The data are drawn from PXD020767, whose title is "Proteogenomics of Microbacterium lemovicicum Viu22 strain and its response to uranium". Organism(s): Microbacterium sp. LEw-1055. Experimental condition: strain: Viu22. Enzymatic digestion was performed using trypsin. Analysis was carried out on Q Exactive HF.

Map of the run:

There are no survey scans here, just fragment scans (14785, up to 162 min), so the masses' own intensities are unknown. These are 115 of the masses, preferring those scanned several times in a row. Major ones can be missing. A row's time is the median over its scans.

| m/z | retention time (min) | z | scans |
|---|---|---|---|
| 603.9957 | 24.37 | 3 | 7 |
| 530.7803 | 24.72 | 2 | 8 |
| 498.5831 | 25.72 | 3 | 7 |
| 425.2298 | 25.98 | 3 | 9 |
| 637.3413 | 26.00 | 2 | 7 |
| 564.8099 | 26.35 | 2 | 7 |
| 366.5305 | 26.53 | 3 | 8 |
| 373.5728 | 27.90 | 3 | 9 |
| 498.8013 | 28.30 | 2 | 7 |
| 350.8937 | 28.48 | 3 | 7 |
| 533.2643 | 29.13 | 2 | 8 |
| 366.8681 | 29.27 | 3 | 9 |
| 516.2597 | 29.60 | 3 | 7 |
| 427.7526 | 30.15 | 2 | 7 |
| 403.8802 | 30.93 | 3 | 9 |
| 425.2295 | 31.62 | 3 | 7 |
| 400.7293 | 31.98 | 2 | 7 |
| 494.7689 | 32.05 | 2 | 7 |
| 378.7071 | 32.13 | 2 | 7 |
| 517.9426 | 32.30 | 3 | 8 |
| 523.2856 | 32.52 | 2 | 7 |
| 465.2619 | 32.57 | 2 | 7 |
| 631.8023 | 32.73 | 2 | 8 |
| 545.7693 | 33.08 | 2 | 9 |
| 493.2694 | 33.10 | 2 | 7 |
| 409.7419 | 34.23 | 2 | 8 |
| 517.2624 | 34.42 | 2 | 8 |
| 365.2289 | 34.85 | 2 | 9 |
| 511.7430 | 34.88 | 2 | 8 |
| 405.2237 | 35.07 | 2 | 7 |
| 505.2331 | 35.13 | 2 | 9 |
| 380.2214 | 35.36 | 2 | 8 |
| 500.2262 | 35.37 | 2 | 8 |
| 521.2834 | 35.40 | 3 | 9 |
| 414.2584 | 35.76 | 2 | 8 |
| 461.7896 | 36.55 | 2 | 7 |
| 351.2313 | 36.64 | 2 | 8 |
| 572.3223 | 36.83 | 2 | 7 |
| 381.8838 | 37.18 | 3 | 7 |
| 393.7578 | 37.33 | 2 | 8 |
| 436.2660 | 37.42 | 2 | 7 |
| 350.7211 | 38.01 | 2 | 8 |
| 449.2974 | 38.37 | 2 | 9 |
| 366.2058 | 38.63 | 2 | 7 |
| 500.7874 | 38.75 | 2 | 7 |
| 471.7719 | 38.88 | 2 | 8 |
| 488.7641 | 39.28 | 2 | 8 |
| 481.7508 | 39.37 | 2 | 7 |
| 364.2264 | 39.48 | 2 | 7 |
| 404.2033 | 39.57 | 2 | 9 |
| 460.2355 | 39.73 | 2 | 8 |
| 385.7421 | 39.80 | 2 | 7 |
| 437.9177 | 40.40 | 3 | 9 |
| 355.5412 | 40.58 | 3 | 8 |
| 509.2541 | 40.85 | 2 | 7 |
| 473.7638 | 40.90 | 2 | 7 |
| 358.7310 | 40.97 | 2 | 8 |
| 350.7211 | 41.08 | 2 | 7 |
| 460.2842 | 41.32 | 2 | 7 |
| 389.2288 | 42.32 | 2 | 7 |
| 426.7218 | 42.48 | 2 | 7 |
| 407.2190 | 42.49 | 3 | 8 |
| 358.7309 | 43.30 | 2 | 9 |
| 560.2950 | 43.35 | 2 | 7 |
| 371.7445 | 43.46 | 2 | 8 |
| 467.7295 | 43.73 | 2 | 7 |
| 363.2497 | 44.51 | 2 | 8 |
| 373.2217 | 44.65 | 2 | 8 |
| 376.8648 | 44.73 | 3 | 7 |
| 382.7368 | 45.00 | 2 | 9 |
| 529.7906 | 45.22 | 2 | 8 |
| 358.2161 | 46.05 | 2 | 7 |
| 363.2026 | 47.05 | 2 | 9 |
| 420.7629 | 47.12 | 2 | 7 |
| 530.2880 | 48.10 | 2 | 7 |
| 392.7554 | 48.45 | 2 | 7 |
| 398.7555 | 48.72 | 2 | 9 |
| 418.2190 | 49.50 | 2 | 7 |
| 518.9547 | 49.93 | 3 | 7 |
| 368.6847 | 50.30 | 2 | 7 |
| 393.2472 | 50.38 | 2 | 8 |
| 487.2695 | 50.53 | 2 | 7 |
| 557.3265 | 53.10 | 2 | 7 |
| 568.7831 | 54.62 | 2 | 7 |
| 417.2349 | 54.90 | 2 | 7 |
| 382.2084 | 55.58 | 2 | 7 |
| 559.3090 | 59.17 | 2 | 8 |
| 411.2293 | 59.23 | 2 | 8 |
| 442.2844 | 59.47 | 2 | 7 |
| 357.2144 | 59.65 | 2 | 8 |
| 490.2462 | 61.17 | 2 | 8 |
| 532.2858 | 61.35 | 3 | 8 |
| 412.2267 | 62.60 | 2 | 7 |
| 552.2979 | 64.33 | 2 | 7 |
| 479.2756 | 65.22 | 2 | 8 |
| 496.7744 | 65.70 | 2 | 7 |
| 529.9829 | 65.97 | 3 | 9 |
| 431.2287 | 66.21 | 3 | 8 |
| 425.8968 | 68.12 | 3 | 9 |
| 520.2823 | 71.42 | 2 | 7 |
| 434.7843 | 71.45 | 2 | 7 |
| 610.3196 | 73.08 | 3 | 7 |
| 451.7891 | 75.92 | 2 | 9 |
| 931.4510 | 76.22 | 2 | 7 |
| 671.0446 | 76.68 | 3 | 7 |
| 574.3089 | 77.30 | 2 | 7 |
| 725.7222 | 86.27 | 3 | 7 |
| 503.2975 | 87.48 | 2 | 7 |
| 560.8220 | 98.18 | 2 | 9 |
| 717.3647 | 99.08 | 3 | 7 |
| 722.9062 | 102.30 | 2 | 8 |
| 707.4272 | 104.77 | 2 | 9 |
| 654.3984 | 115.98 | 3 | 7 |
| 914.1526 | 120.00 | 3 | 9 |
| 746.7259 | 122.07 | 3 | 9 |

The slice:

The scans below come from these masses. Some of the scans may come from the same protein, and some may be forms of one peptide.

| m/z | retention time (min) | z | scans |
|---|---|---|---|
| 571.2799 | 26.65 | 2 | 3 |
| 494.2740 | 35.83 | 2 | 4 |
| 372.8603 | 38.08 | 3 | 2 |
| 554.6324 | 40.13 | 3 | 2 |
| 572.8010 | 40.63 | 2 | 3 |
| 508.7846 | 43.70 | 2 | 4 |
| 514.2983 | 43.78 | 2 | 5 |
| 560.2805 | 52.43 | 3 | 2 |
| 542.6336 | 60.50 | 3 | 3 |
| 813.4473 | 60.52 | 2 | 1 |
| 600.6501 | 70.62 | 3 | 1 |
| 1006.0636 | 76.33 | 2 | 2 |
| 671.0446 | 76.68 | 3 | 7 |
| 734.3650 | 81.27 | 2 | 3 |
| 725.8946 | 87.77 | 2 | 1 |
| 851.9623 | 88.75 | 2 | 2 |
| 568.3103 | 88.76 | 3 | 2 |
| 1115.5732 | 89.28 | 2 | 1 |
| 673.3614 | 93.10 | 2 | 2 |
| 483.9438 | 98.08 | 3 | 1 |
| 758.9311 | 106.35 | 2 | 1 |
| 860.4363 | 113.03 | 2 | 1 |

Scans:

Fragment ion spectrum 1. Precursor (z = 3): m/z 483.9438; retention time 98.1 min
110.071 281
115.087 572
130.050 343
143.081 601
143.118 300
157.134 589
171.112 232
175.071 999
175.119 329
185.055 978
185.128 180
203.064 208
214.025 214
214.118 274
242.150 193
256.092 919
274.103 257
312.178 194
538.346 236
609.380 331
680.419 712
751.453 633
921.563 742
Shortlist: {"DSAAAIGLAAAILHR": "99%"}
Explained peaks:
110.071 281 imm. H
115.087 572 int(AA-CO)
130.050 343 ?
143.081 601 int(AA)
143.118 300 int(IG-CO)
157.134 589 int(AI-CO)
171.112 232 int(IG)
175.071 999 a2
175.119 329 y1
185.055 978 b2-H2O
185.128 180 int(AI)
203.064 208 b2
214.025 214 ?
214.118 274 int(AAA)
242.150 193 int(AIG)
256.092 919 b3-H2O
274.103 257 b3
312.178 194 y2
538.346 236 y4
609.380 331 y5
680.419 712 y6
751.453 633 y7
921.563 742 y9

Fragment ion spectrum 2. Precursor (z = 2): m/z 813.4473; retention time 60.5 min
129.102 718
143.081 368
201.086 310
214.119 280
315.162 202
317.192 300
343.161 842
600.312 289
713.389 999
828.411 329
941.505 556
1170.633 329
Shortlist: {"AAAEITKLDLPADAAR": "99%"}
Explained peaks:
129.102 718 ?
143.081 368 b2
201.086 310 int(AE)
214.119 280 b3
315.162 202 ?
317.192 300 y3
343.161 842 b4
600.312 289 y6
713.389 999 y7
828.411 329 y8
941.505 556 y9
1170.633 329 y11

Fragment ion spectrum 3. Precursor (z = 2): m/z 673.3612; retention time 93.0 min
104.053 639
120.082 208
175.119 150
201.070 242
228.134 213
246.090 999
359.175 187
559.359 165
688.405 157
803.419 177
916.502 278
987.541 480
Shortlist: {"MNLALDEVLTAR": "99%"}
Explained peaks:
104.053 639 imm. M
120.082 208 ?
175.119 150 y1
201.070 242 ?
228.134 213 int(NL)
246.090 999 b2
359.175 187 b3
559.359 165 y5
688.405 157 y6
803.419 177 y7
916.502 278 y8
987.541 480 y9

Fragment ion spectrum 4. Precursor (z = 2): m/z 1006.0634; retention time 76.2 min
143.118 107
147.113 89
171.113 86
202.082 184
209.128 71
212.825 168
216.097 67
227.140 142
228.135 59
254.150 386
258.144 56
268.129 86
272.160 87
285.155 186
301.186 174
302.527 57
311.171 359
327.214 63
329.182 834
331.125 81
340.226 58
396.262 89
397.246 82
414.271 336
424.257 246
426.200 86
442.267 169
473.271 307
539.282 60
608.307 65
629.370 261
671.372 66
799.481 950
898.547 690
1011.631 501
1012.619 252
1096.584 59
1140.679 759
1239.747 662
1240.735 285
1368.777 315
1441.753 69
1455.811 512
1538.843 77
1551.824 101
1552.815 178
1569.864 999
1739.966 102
Shortlist: {"GTLGINSEVEIVGLRPTQK": "98%"}
Explained peaks:
143.118 107 int(LG-CO)
147.113 89 y1
171.113 86 int(LG)
202.082 184 int(NS)
209.128 71 ?
212.825 168 ?
216.097 67 ?
227.140 142 ?
228.135 59 int(IN)
254.150 386 b3-H2O
258.144 56 y2-NH3
268.129 86 ?
272.160 87 b3
285.155 186 int(GIN)
301.186 174 a4
302.527 57 ?
311.171 359 b4-H2O
327.214 63 int(GLR)
329.182 834 b4
331.125 81 int(NSE)
340.226 58 ?
396.262 89 ?
397.246 82 ?
414.271 336 a5
424.257 246 b5-H2O
426.200 86 ?
442.267 169 b5
473.271 307 y4
539.282 60 b6-NH3
608.307 65 ?
629.370 261 y5
671.372 66 ?
799.481 950 y7
898.547 690 y8
1011.631 501 y9
1012.619 252 ?
1096.584 59 ?
1140.679 759 y10
1239.747 662 y11
1240.735 285 ?
1368.777 315 y12
1441.753 69 ?
1455.811 512 y13
1538.843 77 b15
1551.824 101 ?
1552.815 178 y14-NH3
1569.864 999 y14
1739.966 102 y16

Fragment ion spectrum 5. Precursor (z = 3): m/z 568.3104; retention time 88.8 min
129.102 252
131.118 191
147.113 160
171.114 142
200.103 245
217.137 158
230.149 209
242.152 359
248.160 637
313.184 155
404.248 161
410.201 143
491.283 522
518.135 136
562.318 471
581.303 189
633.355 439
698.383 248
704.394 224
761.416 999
Shortlist: {"LQAAGVSAMIGAAASGVTK": "99%"}
Explained peaks:
129.102 252 y1-H2O
131.118 191 ?
147.113 160 y1
171.114 142 int(IG)
200.103 245 int(QA)
217.137 158 ?
230.149 209 y2-H2O
242.152 359 b2
248.160 637 y2
313.184 155 b3
404.248 161 y4
410.201 143 ?
491.283 522 y5
518.135 136 ?
562.318 471 y6
581.303 189 ?
633.355 439 y7
698.383 248 b8
704.394 224 y8
761.416 999 y9

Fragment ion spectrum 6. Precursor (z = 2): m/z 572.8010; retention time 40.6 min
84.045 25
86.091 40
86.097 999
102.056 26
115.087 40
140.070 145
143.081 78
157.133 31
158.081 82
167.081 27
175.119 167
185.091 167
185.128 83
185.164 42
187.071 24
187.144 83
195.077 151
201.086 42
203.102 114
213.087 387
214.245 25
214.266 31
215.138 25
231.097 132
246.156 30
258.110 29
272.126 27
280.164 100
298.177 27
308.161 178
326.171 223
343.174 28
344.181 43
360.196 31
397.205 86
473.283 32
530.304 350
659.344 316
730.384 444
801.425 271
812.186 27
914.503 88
Shortlist: {"ETLAAEGINAR": "99%"}
Explained peaks:
84.045 25 imm. E-H2O
86.091 40 ?
86.097 999 imm. L/I
102.056 26 a1
115.087 40 int(AA-CO)
140.070 145 ?
143.081 78 int(AA)
157.133 31 int(LA-CO)
158.081 82 ?
167.081 27 ?
175.119 167 y1
185.091 167 ?
185.128 83 int(LA)
185.164 42 ?
187.071 24 int(EG)
187.144 83 int(TL-CO)
195.077 151 ?
201.086 42 int(AE)
203.102 114 a2
213.087 387 b2-H2O
214.245 25 ?
214.266 31 ?
215.138 25 int(TL)
231.097 132 b2
246.156 30 y2
258.110 29 int(AEG)
272.126 27 int(AAE)
280.164 100 ?
298.177 27 ?
308.161 178 ?
326.171 223 b3-H2O
343.174 28 y3-NH3
344.181 43 b3
360.196 31 y3
397.205 86 b4-H2O
473.283 32 y4
530.304 350 y5
659.344 316 y6
730.384 444 y7
801.425 271 y8
812.186 27 ?
914.503 88 y9

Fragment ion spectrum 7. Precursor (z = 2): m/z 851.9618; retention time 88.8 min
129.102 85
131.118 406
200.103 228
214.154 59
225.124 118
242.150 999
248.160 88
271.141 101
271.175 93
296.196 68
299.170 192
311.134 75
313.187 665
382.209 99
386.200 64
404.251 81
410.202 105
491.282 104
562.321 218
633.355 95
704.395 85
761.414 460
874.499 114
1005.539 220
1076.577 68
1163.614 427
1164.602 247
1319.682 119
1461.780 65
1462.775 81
Same neutral mass as scan 5, in a different charge state and at about the same time. Recurring here: scan 5's b3, y2, y4, y5, y6, y7, y8 and y9.
Shortlist: {"LQAAGVSAMIGAAASGVTK": "99%"}
Explained peaks:
129.102 85 y1-H2O
131.118 406 ?
200.103 228 int(QA)
214.154 59 a2
225.124 118 b2-NH3
242.150 999 b2
248.160 88 y2
271.141 101 int(QAA)
271.175 93 ?
296.196 68 ?
299.170 192 int(AAGV)
311.134 75 ?
313.187 665 b3
382.209 99 ?
386.200 64 ?
404.251 81 y4
410.202 105 ?
491.282 104 y5
562.321 218 y6
633.355 95 y7
704.395 85 y8
761.414 460 y9
874.499 114 y10
1005.539 220 y11
1076.577 68 y12
1163.614 427 y13
1164.602 247 ?
1319.682 119 ?
1461.780 65 y17
1462.775 81 y17 M+1

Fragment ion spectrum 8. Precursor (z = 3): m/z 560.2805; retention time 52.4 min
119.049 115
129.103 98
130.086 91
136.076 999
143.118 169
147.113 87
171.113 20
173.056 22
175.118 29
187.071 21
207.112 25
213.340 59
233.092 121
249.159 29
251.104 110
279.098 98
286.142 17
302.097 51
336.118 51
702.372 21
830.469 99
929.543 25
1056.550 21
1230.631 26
Shortlist: {"YDGIDGEVPRTESLK": "90%"}
Explained peaks:
119.049 115 ?
129.103 98 y1-H2O
130.086 91 y1-NH3
136.076 999 imm. Y
143.118 169 int(GI-CO)
147.113 87 y1
171.113 20 int(GI)
173.056 22 int(DG)
175.118 29 ?
187.071 21 int(GE)
207.112 25 ?
213.340 59 ?
233.092 121 ?
249.159 29 ?
251.104 110 a2
279.098 98 b2
286.142 17 int(DGI)
302.097 51 int(DGE)
336.118 51 b3
702.372 21 ?
830.469 99 y7
929.543 25 y8
1056.550 21 ?
1230.631 26 y11

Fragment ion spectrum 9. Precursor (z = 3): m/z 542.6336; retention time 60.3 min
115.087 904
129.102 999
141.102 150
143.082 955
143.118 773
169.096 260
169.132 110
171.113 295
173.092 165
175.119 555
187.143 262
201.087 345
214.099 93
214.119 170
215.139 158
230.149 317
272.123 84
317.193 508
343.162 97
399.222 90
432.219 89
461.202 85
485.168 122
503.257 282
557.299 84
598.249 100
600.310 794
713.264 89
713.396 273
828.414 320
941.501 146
The same neutral mass as scan 2, in a different charge state and at about the same time. Recurring here: that scan's b2, b3, b4, y3, y6, y7, y8 and y9.
Shortlist: {"AAAEITKLDLPADAAR": "99%"}
Explained peaks:
115.087 904 a2
129.102 999 ?
141.102 150 int(PA-CO)
143.082 955 b2
143.118 773 ?
169.096 260 int(PA)
169.132 110 ?
171.113 295 ?
173.092 165 int(AE-CO)
175.119 555 y1
187.143 262 int(IT-CO)
201.087 345 int(AE)
214.099 93 ?
214.119 170 b3
215.139 158 int(IT)
230.149 317 int(TK)
272.123 84 int(AAE)
317.193 508 y3
343.162 97 b4
399.222 90 ?
432.219 89 y4
461.202 85 ?
485.168 122 ?
503.257 282 y5
557.299 84 b6
598.249 100 ?
600.310 794 y6
713.264 89 ?
713.396 273 y7
828.414 320 y8
941.501 146 y9

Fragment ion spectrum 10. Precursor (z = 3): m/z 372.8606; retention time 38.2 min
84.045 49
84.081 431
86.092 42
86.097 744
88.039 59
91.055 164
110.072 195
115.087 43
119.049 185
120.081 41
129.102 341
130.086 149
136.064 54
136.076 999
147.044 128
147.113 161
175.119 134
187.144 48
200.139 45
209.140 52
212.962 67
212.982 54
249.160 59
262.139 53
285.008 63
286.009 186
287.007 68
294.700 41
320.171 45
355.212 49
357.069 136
Shortlist: unknown

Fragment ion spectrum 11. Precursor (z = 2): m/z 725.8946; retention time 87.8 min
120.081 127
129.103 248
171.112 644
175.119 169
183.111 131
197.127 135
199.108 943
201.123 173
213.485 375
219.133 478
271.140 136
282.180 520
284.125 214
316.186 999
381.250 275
Shortlist: {"VPIAVGSEPGEVPTV": "90%"}
Explained peaks:
120.081 127 ?
129.103 248 ?
171.112 644 ?
175.119 169 ?
183.111 131 ?
197.127 135 b2
199.108 943 ?
201.123 173 y2-H2O
213.485 375 ?
219.133 478 y2
271.140 136 ?
282.180 520 int(PIA)
284.125 214 int(EPG)
316.186 999 y3
381.250 275 b4

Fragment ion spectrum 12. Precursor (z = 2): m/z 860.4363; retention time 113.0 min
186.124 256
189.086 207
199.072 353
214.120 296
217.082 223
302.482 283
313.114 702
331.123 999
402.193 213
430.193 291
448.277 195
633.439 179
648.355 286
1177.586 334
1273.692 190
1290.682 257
Shortlist: {"DTNVLSDDLVAELTSK": "90%"}
Explained peaks:
186.124 256 int(NV-CO)
189.086 207 a2
199.072 353 b2-H2O
214.120 296 int(NV)
217.082 223 b2
302.482 283 ?
313.114 702 b3-H2O
331.123 999 b3
402.193 213 ?
430.193 291 b4
448.277 195 y4
633.439 179 ?
648.355 286 y6
1177.586 334 y11
1273.692 190 ?
1290.682 257 y12

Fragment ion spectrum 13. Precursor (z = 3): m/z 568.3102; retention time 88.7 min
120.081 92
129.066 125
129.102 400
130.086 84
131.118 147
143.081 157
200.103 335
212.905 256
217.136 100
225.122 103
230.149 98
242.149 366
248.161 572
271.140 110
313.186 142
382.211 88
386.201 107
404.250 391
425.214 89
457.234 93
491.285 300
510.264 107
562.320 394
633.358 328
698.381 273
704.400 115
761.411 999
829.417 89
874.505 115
Same neutral mass as scan 7, in a different charge state and at about the same time. Recurring here: scan 7's y2, y4, y5, y6, y7, y8, y9 and y10.
Shortlist: {"LQAAGVSAMIGAAASGVTK": "99%"}
Explained peaks:
120.081 92 ?
129.066 125 int(AG)
129.102 400 y1-H2O
130.086 84 y1-NH3
131.118 147 ?
143.081 157 int(AA)
200.103 335 int(QA)
212.905 256 ?
217.136 100 ?
225.122 103 b2-NH3
230.149 98 y2-H2O
242.149 366 b2
248.161 572 y2
271.140 110 int(QAA)
313.186 142 b3
382.211 88 ?
386.201 107 ?
404.250 391 y4
425.214 89 ?
457.234 93 ?
491.285 300 y5
510.264 107 ?
562.320 394 y6
633.358 328 y7
698.381 273 b8
704.400 115 y8
761.411 999 y9
829.417 89 b9
874.505 115 y10

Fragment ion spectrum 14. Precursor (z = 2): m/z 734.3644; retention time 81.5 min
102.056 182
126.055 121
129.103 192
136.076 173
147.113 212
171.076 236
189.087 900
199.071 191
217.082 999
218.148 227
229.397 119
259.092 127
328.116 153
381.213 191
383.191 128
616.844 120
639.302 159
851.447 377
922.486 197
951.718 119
Shortlist: {"SEESLALVEEYAK": "99%"}
Explained peaks:
102.056 182 imm. E
126.055 121 ?
129.103 192 y1-H2O
136.076 173 imm. Y
147.113 212 y1
171.076 236 ?
189.087 900 a2
199.071 191 b2-H2O
217.082 999 b2
218.148 227 y2
229.397 119 ?
259.092 127 int(EE)
328.116 153 b3-H2O
381.213 191 y3
383.191 128 ?
616.844 120 ?
639.302 159 y5
851.447 377 y7
922.486 197 y8
951.718 119 ?

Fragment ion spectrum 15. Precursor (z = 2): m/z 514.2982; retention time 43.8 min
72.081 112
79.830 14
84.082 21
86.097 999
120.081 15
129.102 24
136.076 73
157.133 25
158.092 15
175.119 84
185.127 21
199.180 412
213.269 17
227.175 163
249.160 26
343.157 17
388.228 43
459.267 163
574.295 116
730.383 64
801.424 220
Shortlist: {"ILAGVDAAAAR": "99%"}
Explained peaks:
72.081 112 imm. V
79.830 14 ?
84.082 21 ?
86.097 999 imm. L/I
120.081 15 ?
129.102 24 ?
136.076 73 ?
157.133 25 int(LA-CO)
158.092 15 y1-NH3
175.119 84 y1
185.127 21 int(LA)
199.180 412 a2
213.269 17 ?
227.175 163 b2
249.160 26 ?
343.157 17 ?
388.228 43 y4
459.267 163 y5
574.295 116 y6
730.383 64 y8
801.424 220 y9

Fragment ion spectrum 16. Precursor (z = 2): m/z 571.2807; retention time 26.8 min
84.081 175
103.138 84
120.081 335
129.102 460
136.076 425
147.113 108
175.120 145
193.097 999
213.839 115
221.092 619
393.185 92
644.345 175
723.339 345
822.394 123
Shortlist: {"GYVVSDKMDK": "99%"}
Explained peaks:
84.081 175 imm. K-NH3
103.138 84 ?
120.081 335 ?
129.102 460 y1-H2O
136.076 425 imm. Y
147.113 108 y1
175.120 145 ?
193.097 999 a2
213.839 115 ?
221.092 619 b2
393.185 92 y3
644.345 175 ?
723.339 345 y6
822.394 123 y7

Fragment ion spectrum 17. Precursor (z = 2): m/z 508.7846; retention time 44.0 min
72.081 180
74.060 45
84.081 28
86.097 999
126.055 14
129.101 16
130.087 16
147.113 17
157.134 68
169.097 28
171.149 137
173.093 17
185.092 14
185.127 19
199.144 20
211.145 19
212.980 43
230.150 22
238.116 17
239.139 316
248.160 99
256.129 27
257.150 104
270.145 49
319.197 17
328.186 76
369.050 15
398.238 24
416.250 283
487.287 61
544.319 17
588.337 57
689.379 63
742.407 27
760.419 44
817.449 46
Shortlist: {"[Acetyl]-TIATTAPATK": "99%"}
Explained peaks:
72.081 180 ?
74.060 45 imm. T
84.081 28 imm. K-NH3
86.097 999 imm. L/I
126.055 14 ?
129.101 16 y1-H2O
130.087 16 y1-NH3
147.113 17 y1
157.134 68 int(IA-CO)
169.097 28 int(AP)
171.149 137 ?
173.093 17 int(AT)
185.092 14 ?
185.127 19 int(IA)
199.144 20 ?
211.145 19 ?
212.980 43 ?
230.150 22 y2-H2O
238.116 17 ?
239.139 316 b2-H2O
248.160 99 y2
256.129 27 ?
257.150 104 b2
270.145 49 int(TAP)
319.197 17 y3
328.186 76 b3
369.050 15 ?
398.238 24 y4-H2O
416.250 283 y4
487.287 61 y5
544.319 17 ?
588.337 57 y6
689.379 63 y7
742.407 27 y8-H2O
760.419 44 y8
817.449 46 ?

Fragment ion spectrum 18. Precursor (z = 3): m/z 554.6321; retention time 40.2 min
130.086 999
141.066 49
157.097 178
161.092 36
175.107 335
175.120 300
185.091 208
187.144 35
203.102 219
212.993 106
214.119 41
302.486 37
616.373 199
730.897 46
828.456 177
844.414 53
Shortlist: {"TTTSSSIRPDVQTLR": "90%"}
Explained peaks:
130.086 999 ?
141.066 49 ?
157.097 178 ?
161.092 36 ?
175.107 335 a2
175.120 300 y1
185.091 208 b2-H2O
187.144 35 ?
203.102 219 b2
212.993 106 ?
214.119 41 ?
302.486 37 ?
616.373 199 y5
730.897 46 ?
828.456 177 y7
844.414 53 ?

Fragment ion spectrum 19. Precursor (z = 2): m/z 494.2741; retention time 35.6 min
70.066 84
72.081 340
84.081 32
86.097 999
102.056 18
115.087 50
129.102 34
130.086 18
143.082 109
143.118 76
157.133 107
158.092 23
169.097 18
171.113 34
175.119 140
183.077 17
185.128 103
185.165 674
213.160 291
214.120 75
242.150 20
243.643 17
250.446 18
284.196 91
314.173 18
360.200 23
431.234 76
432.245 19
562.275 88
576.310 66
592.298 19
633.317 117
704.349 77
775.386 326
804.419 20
Shortlist: {"LVAAAMANAR": "99%"}
Explained peaks:
70.066 84 ?
72.081 340 imm. V
84.081 32 ?
86.097 999 imm. L/I
102.056 18 ?
115.087 50 int(AA-CO)
129.102 34 ?
130.086 18 ?
143.082 109 int(AA)
143.118 76 int(VA-CO)
157.133 107 ?
158.092 23 y1-NH3
169.097 18 ?
171.113 34 int(VA)
175.119 140 y1
183.077 17 ?
185.128 103 ?
185.165 674 a2
213.160 291 b2
214.120 75 int(AAA)
242.150 20 int(VAA)
243.643 17 ?
250.446 18 ?
284.196 91 b3
314.173 18 ?
360.200 23 y3
431.234 76 y4
432.245 19 ?
562.275 88 y5
576.310 66 ?
592.298 19 ?
633.317 117 y6
704.349 77 y7
775.386 326 y8
804.419 20 ?

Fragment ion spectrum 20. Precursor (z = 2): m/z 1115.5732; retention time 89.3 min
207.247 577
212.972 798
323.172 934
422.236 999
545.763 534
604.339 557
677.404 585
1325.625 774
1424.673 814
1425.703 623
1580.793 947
Shortlist: {"DLPPQVGVVLAYSGDDKETAR": "60%", "anything else": "40%"}
Explained peaks:
207.247 577 ?
212.972 798 ?
323.172 934 int(PPQ)
422.236 999 ?
545.763 534 ?
604.339 557 y5
677.404 585 ?
1325.625 774 y12
1424.673 814 y13
1425.703 623 ?
1580.793 947 y15

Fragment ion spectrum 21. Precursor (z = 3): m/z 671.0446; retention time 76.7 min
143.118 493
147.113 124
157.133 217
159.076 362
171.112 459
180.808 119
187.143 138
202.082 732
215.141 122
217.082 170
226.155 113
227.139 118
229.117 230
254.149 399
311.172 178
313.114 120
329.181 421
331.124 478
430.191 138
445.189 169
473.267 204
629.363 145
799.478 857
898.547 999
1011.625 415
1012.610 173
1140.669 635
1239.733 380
The same neutral mass as scan 4, in a different charge state and at about the same time. Shared peaks include scan 4's y1, y4, y5, y7, y8, y9, y10 and y11.
Shortlist: {"GTLGINSEVEIVGLRPTQK": "99%"}
Explained peaks:
143.118 493 int(LG-CO)
147.113 124 y1
157.133 217 ?
159.076 362 b2
171.112 459 int(LG)
180.808 119 ?
187.143 138 ?
202.082 732 int(NS)
215.141 122 ?
217.082 170 int(SE)
226.155 113 ?
227.139 118 ?
229.117 230 int(EV)
254.149 399 b3-H2O
311.172 178 b4-H2O
313.114 120 int(NSE-H2O)
329.181 421 b4
331.124 478 int(NSE)
430.191 138 int(NSEV)
445.189 169 int(SEVE)
473.267 204 y4
629.363 145 y5
799.478 857 y7
898.547 999 y8
1011.625 415 y9
1012.610 173 ?
1140.669 635 y10
1239.733 380 y11

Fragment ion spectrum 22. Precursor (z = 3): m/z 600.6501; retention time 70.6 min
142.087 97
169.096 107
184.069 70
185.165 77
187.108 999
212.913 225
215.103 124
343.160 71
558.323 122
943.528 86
Shortlist: {"DVGAVIC[Carbamidomethyl]AAGSGLAPADKK": "60%", "anything else": "40%"}
Explained peaks:
142.087 97 ?
169.096 107 int(AP)
184.069 70 ?
185.165 77 ?
187.108 999 a2
212.913 225 ?
215.103 124 b2
343.160 71 b4
558.323 122 y5
943.528 86 y10

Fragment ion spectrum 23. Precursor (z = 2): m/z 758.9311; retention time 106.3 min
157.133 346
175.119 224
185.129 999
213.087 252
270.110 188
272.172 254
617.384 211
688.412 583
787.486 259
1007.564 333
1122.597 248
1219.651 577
Shortlist: {"IALPDGYVAFVVPR": "99%"}
Explained peaks:
157.133 346 a2
175.119 224 y1
185.129 999 b2
213.087 252 int(PD)
270.110 188 int(PDG)
272.172 254 y2
617.384 211 y5
688.412 583 y6
787.486 259 y7
1007.564 333 y9
1122.597 248 y10
1219.651 577 y11

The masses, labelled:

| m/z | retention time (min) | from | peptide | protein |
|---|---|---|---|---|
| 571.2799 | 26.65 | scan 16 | GYVVSDKMDK | rpsQ |
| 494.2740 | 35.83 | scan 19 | LVAAAMANAR | - |
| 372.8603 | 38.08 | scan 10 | not assigned | - |
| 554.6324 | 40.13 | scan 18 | TTTSSSIRPDVQTLR | - |
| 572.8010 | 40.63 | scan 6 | ETLAAEGINAR | - |
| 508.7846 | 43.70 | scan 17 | [Acetyl]-TIATTAPATK | - |
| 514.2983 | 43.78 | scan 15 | ILAGVDAAAAR | - |
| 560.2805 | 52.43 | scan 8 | YDGIDGEVPRTESLK | - |
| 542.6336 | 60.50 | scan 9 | AAAEITKLDLPADAAR | - |
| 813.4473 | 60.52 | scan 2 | AAAEITKLDLPADAAR | - |
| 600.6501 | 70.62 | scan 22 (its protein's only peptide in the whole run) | DVGAVIC[Carbamidomethyl]AAGSGLAPADKK (uncertain) | Thymidine phosphorylase (A0A4Y4B3K9), if the peptide is right (rests on one peptide) |
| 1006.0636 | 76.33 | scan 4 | GTLGINSEVEIVGLRPTQK | - |
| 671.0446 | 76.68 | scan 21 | GTLGINSEVEIVGLRPTQK | - |
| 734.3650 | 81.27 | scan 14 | SEESLALVEEYAK | - |
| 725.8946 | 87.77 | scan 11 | VPIAVGSEPGEVPTV | - |
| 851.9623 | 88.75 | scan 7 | LQAAGVSAMIGAAASGVTK | - |
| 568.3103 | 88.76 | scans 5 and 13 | LQAAGVSAMIGAAASGVTK | - |
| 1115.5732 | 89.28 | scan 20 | DLPPQVGVVLAYSGDDKETAR (uncertain) | - |
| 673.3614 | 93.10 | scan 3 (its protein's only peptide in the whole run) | MNLALDEVLTAR | Lipoate--protein ligase (A0A147EWB4) (rests on one peptide) |
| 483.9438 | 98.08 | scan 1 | DSAAAIGLAAAILHR | - |
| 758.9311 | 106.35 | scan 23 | IALPDGYVAFVVPR | - |
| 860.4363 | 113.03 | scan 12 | DTNVLSDDLVAELTSK | - |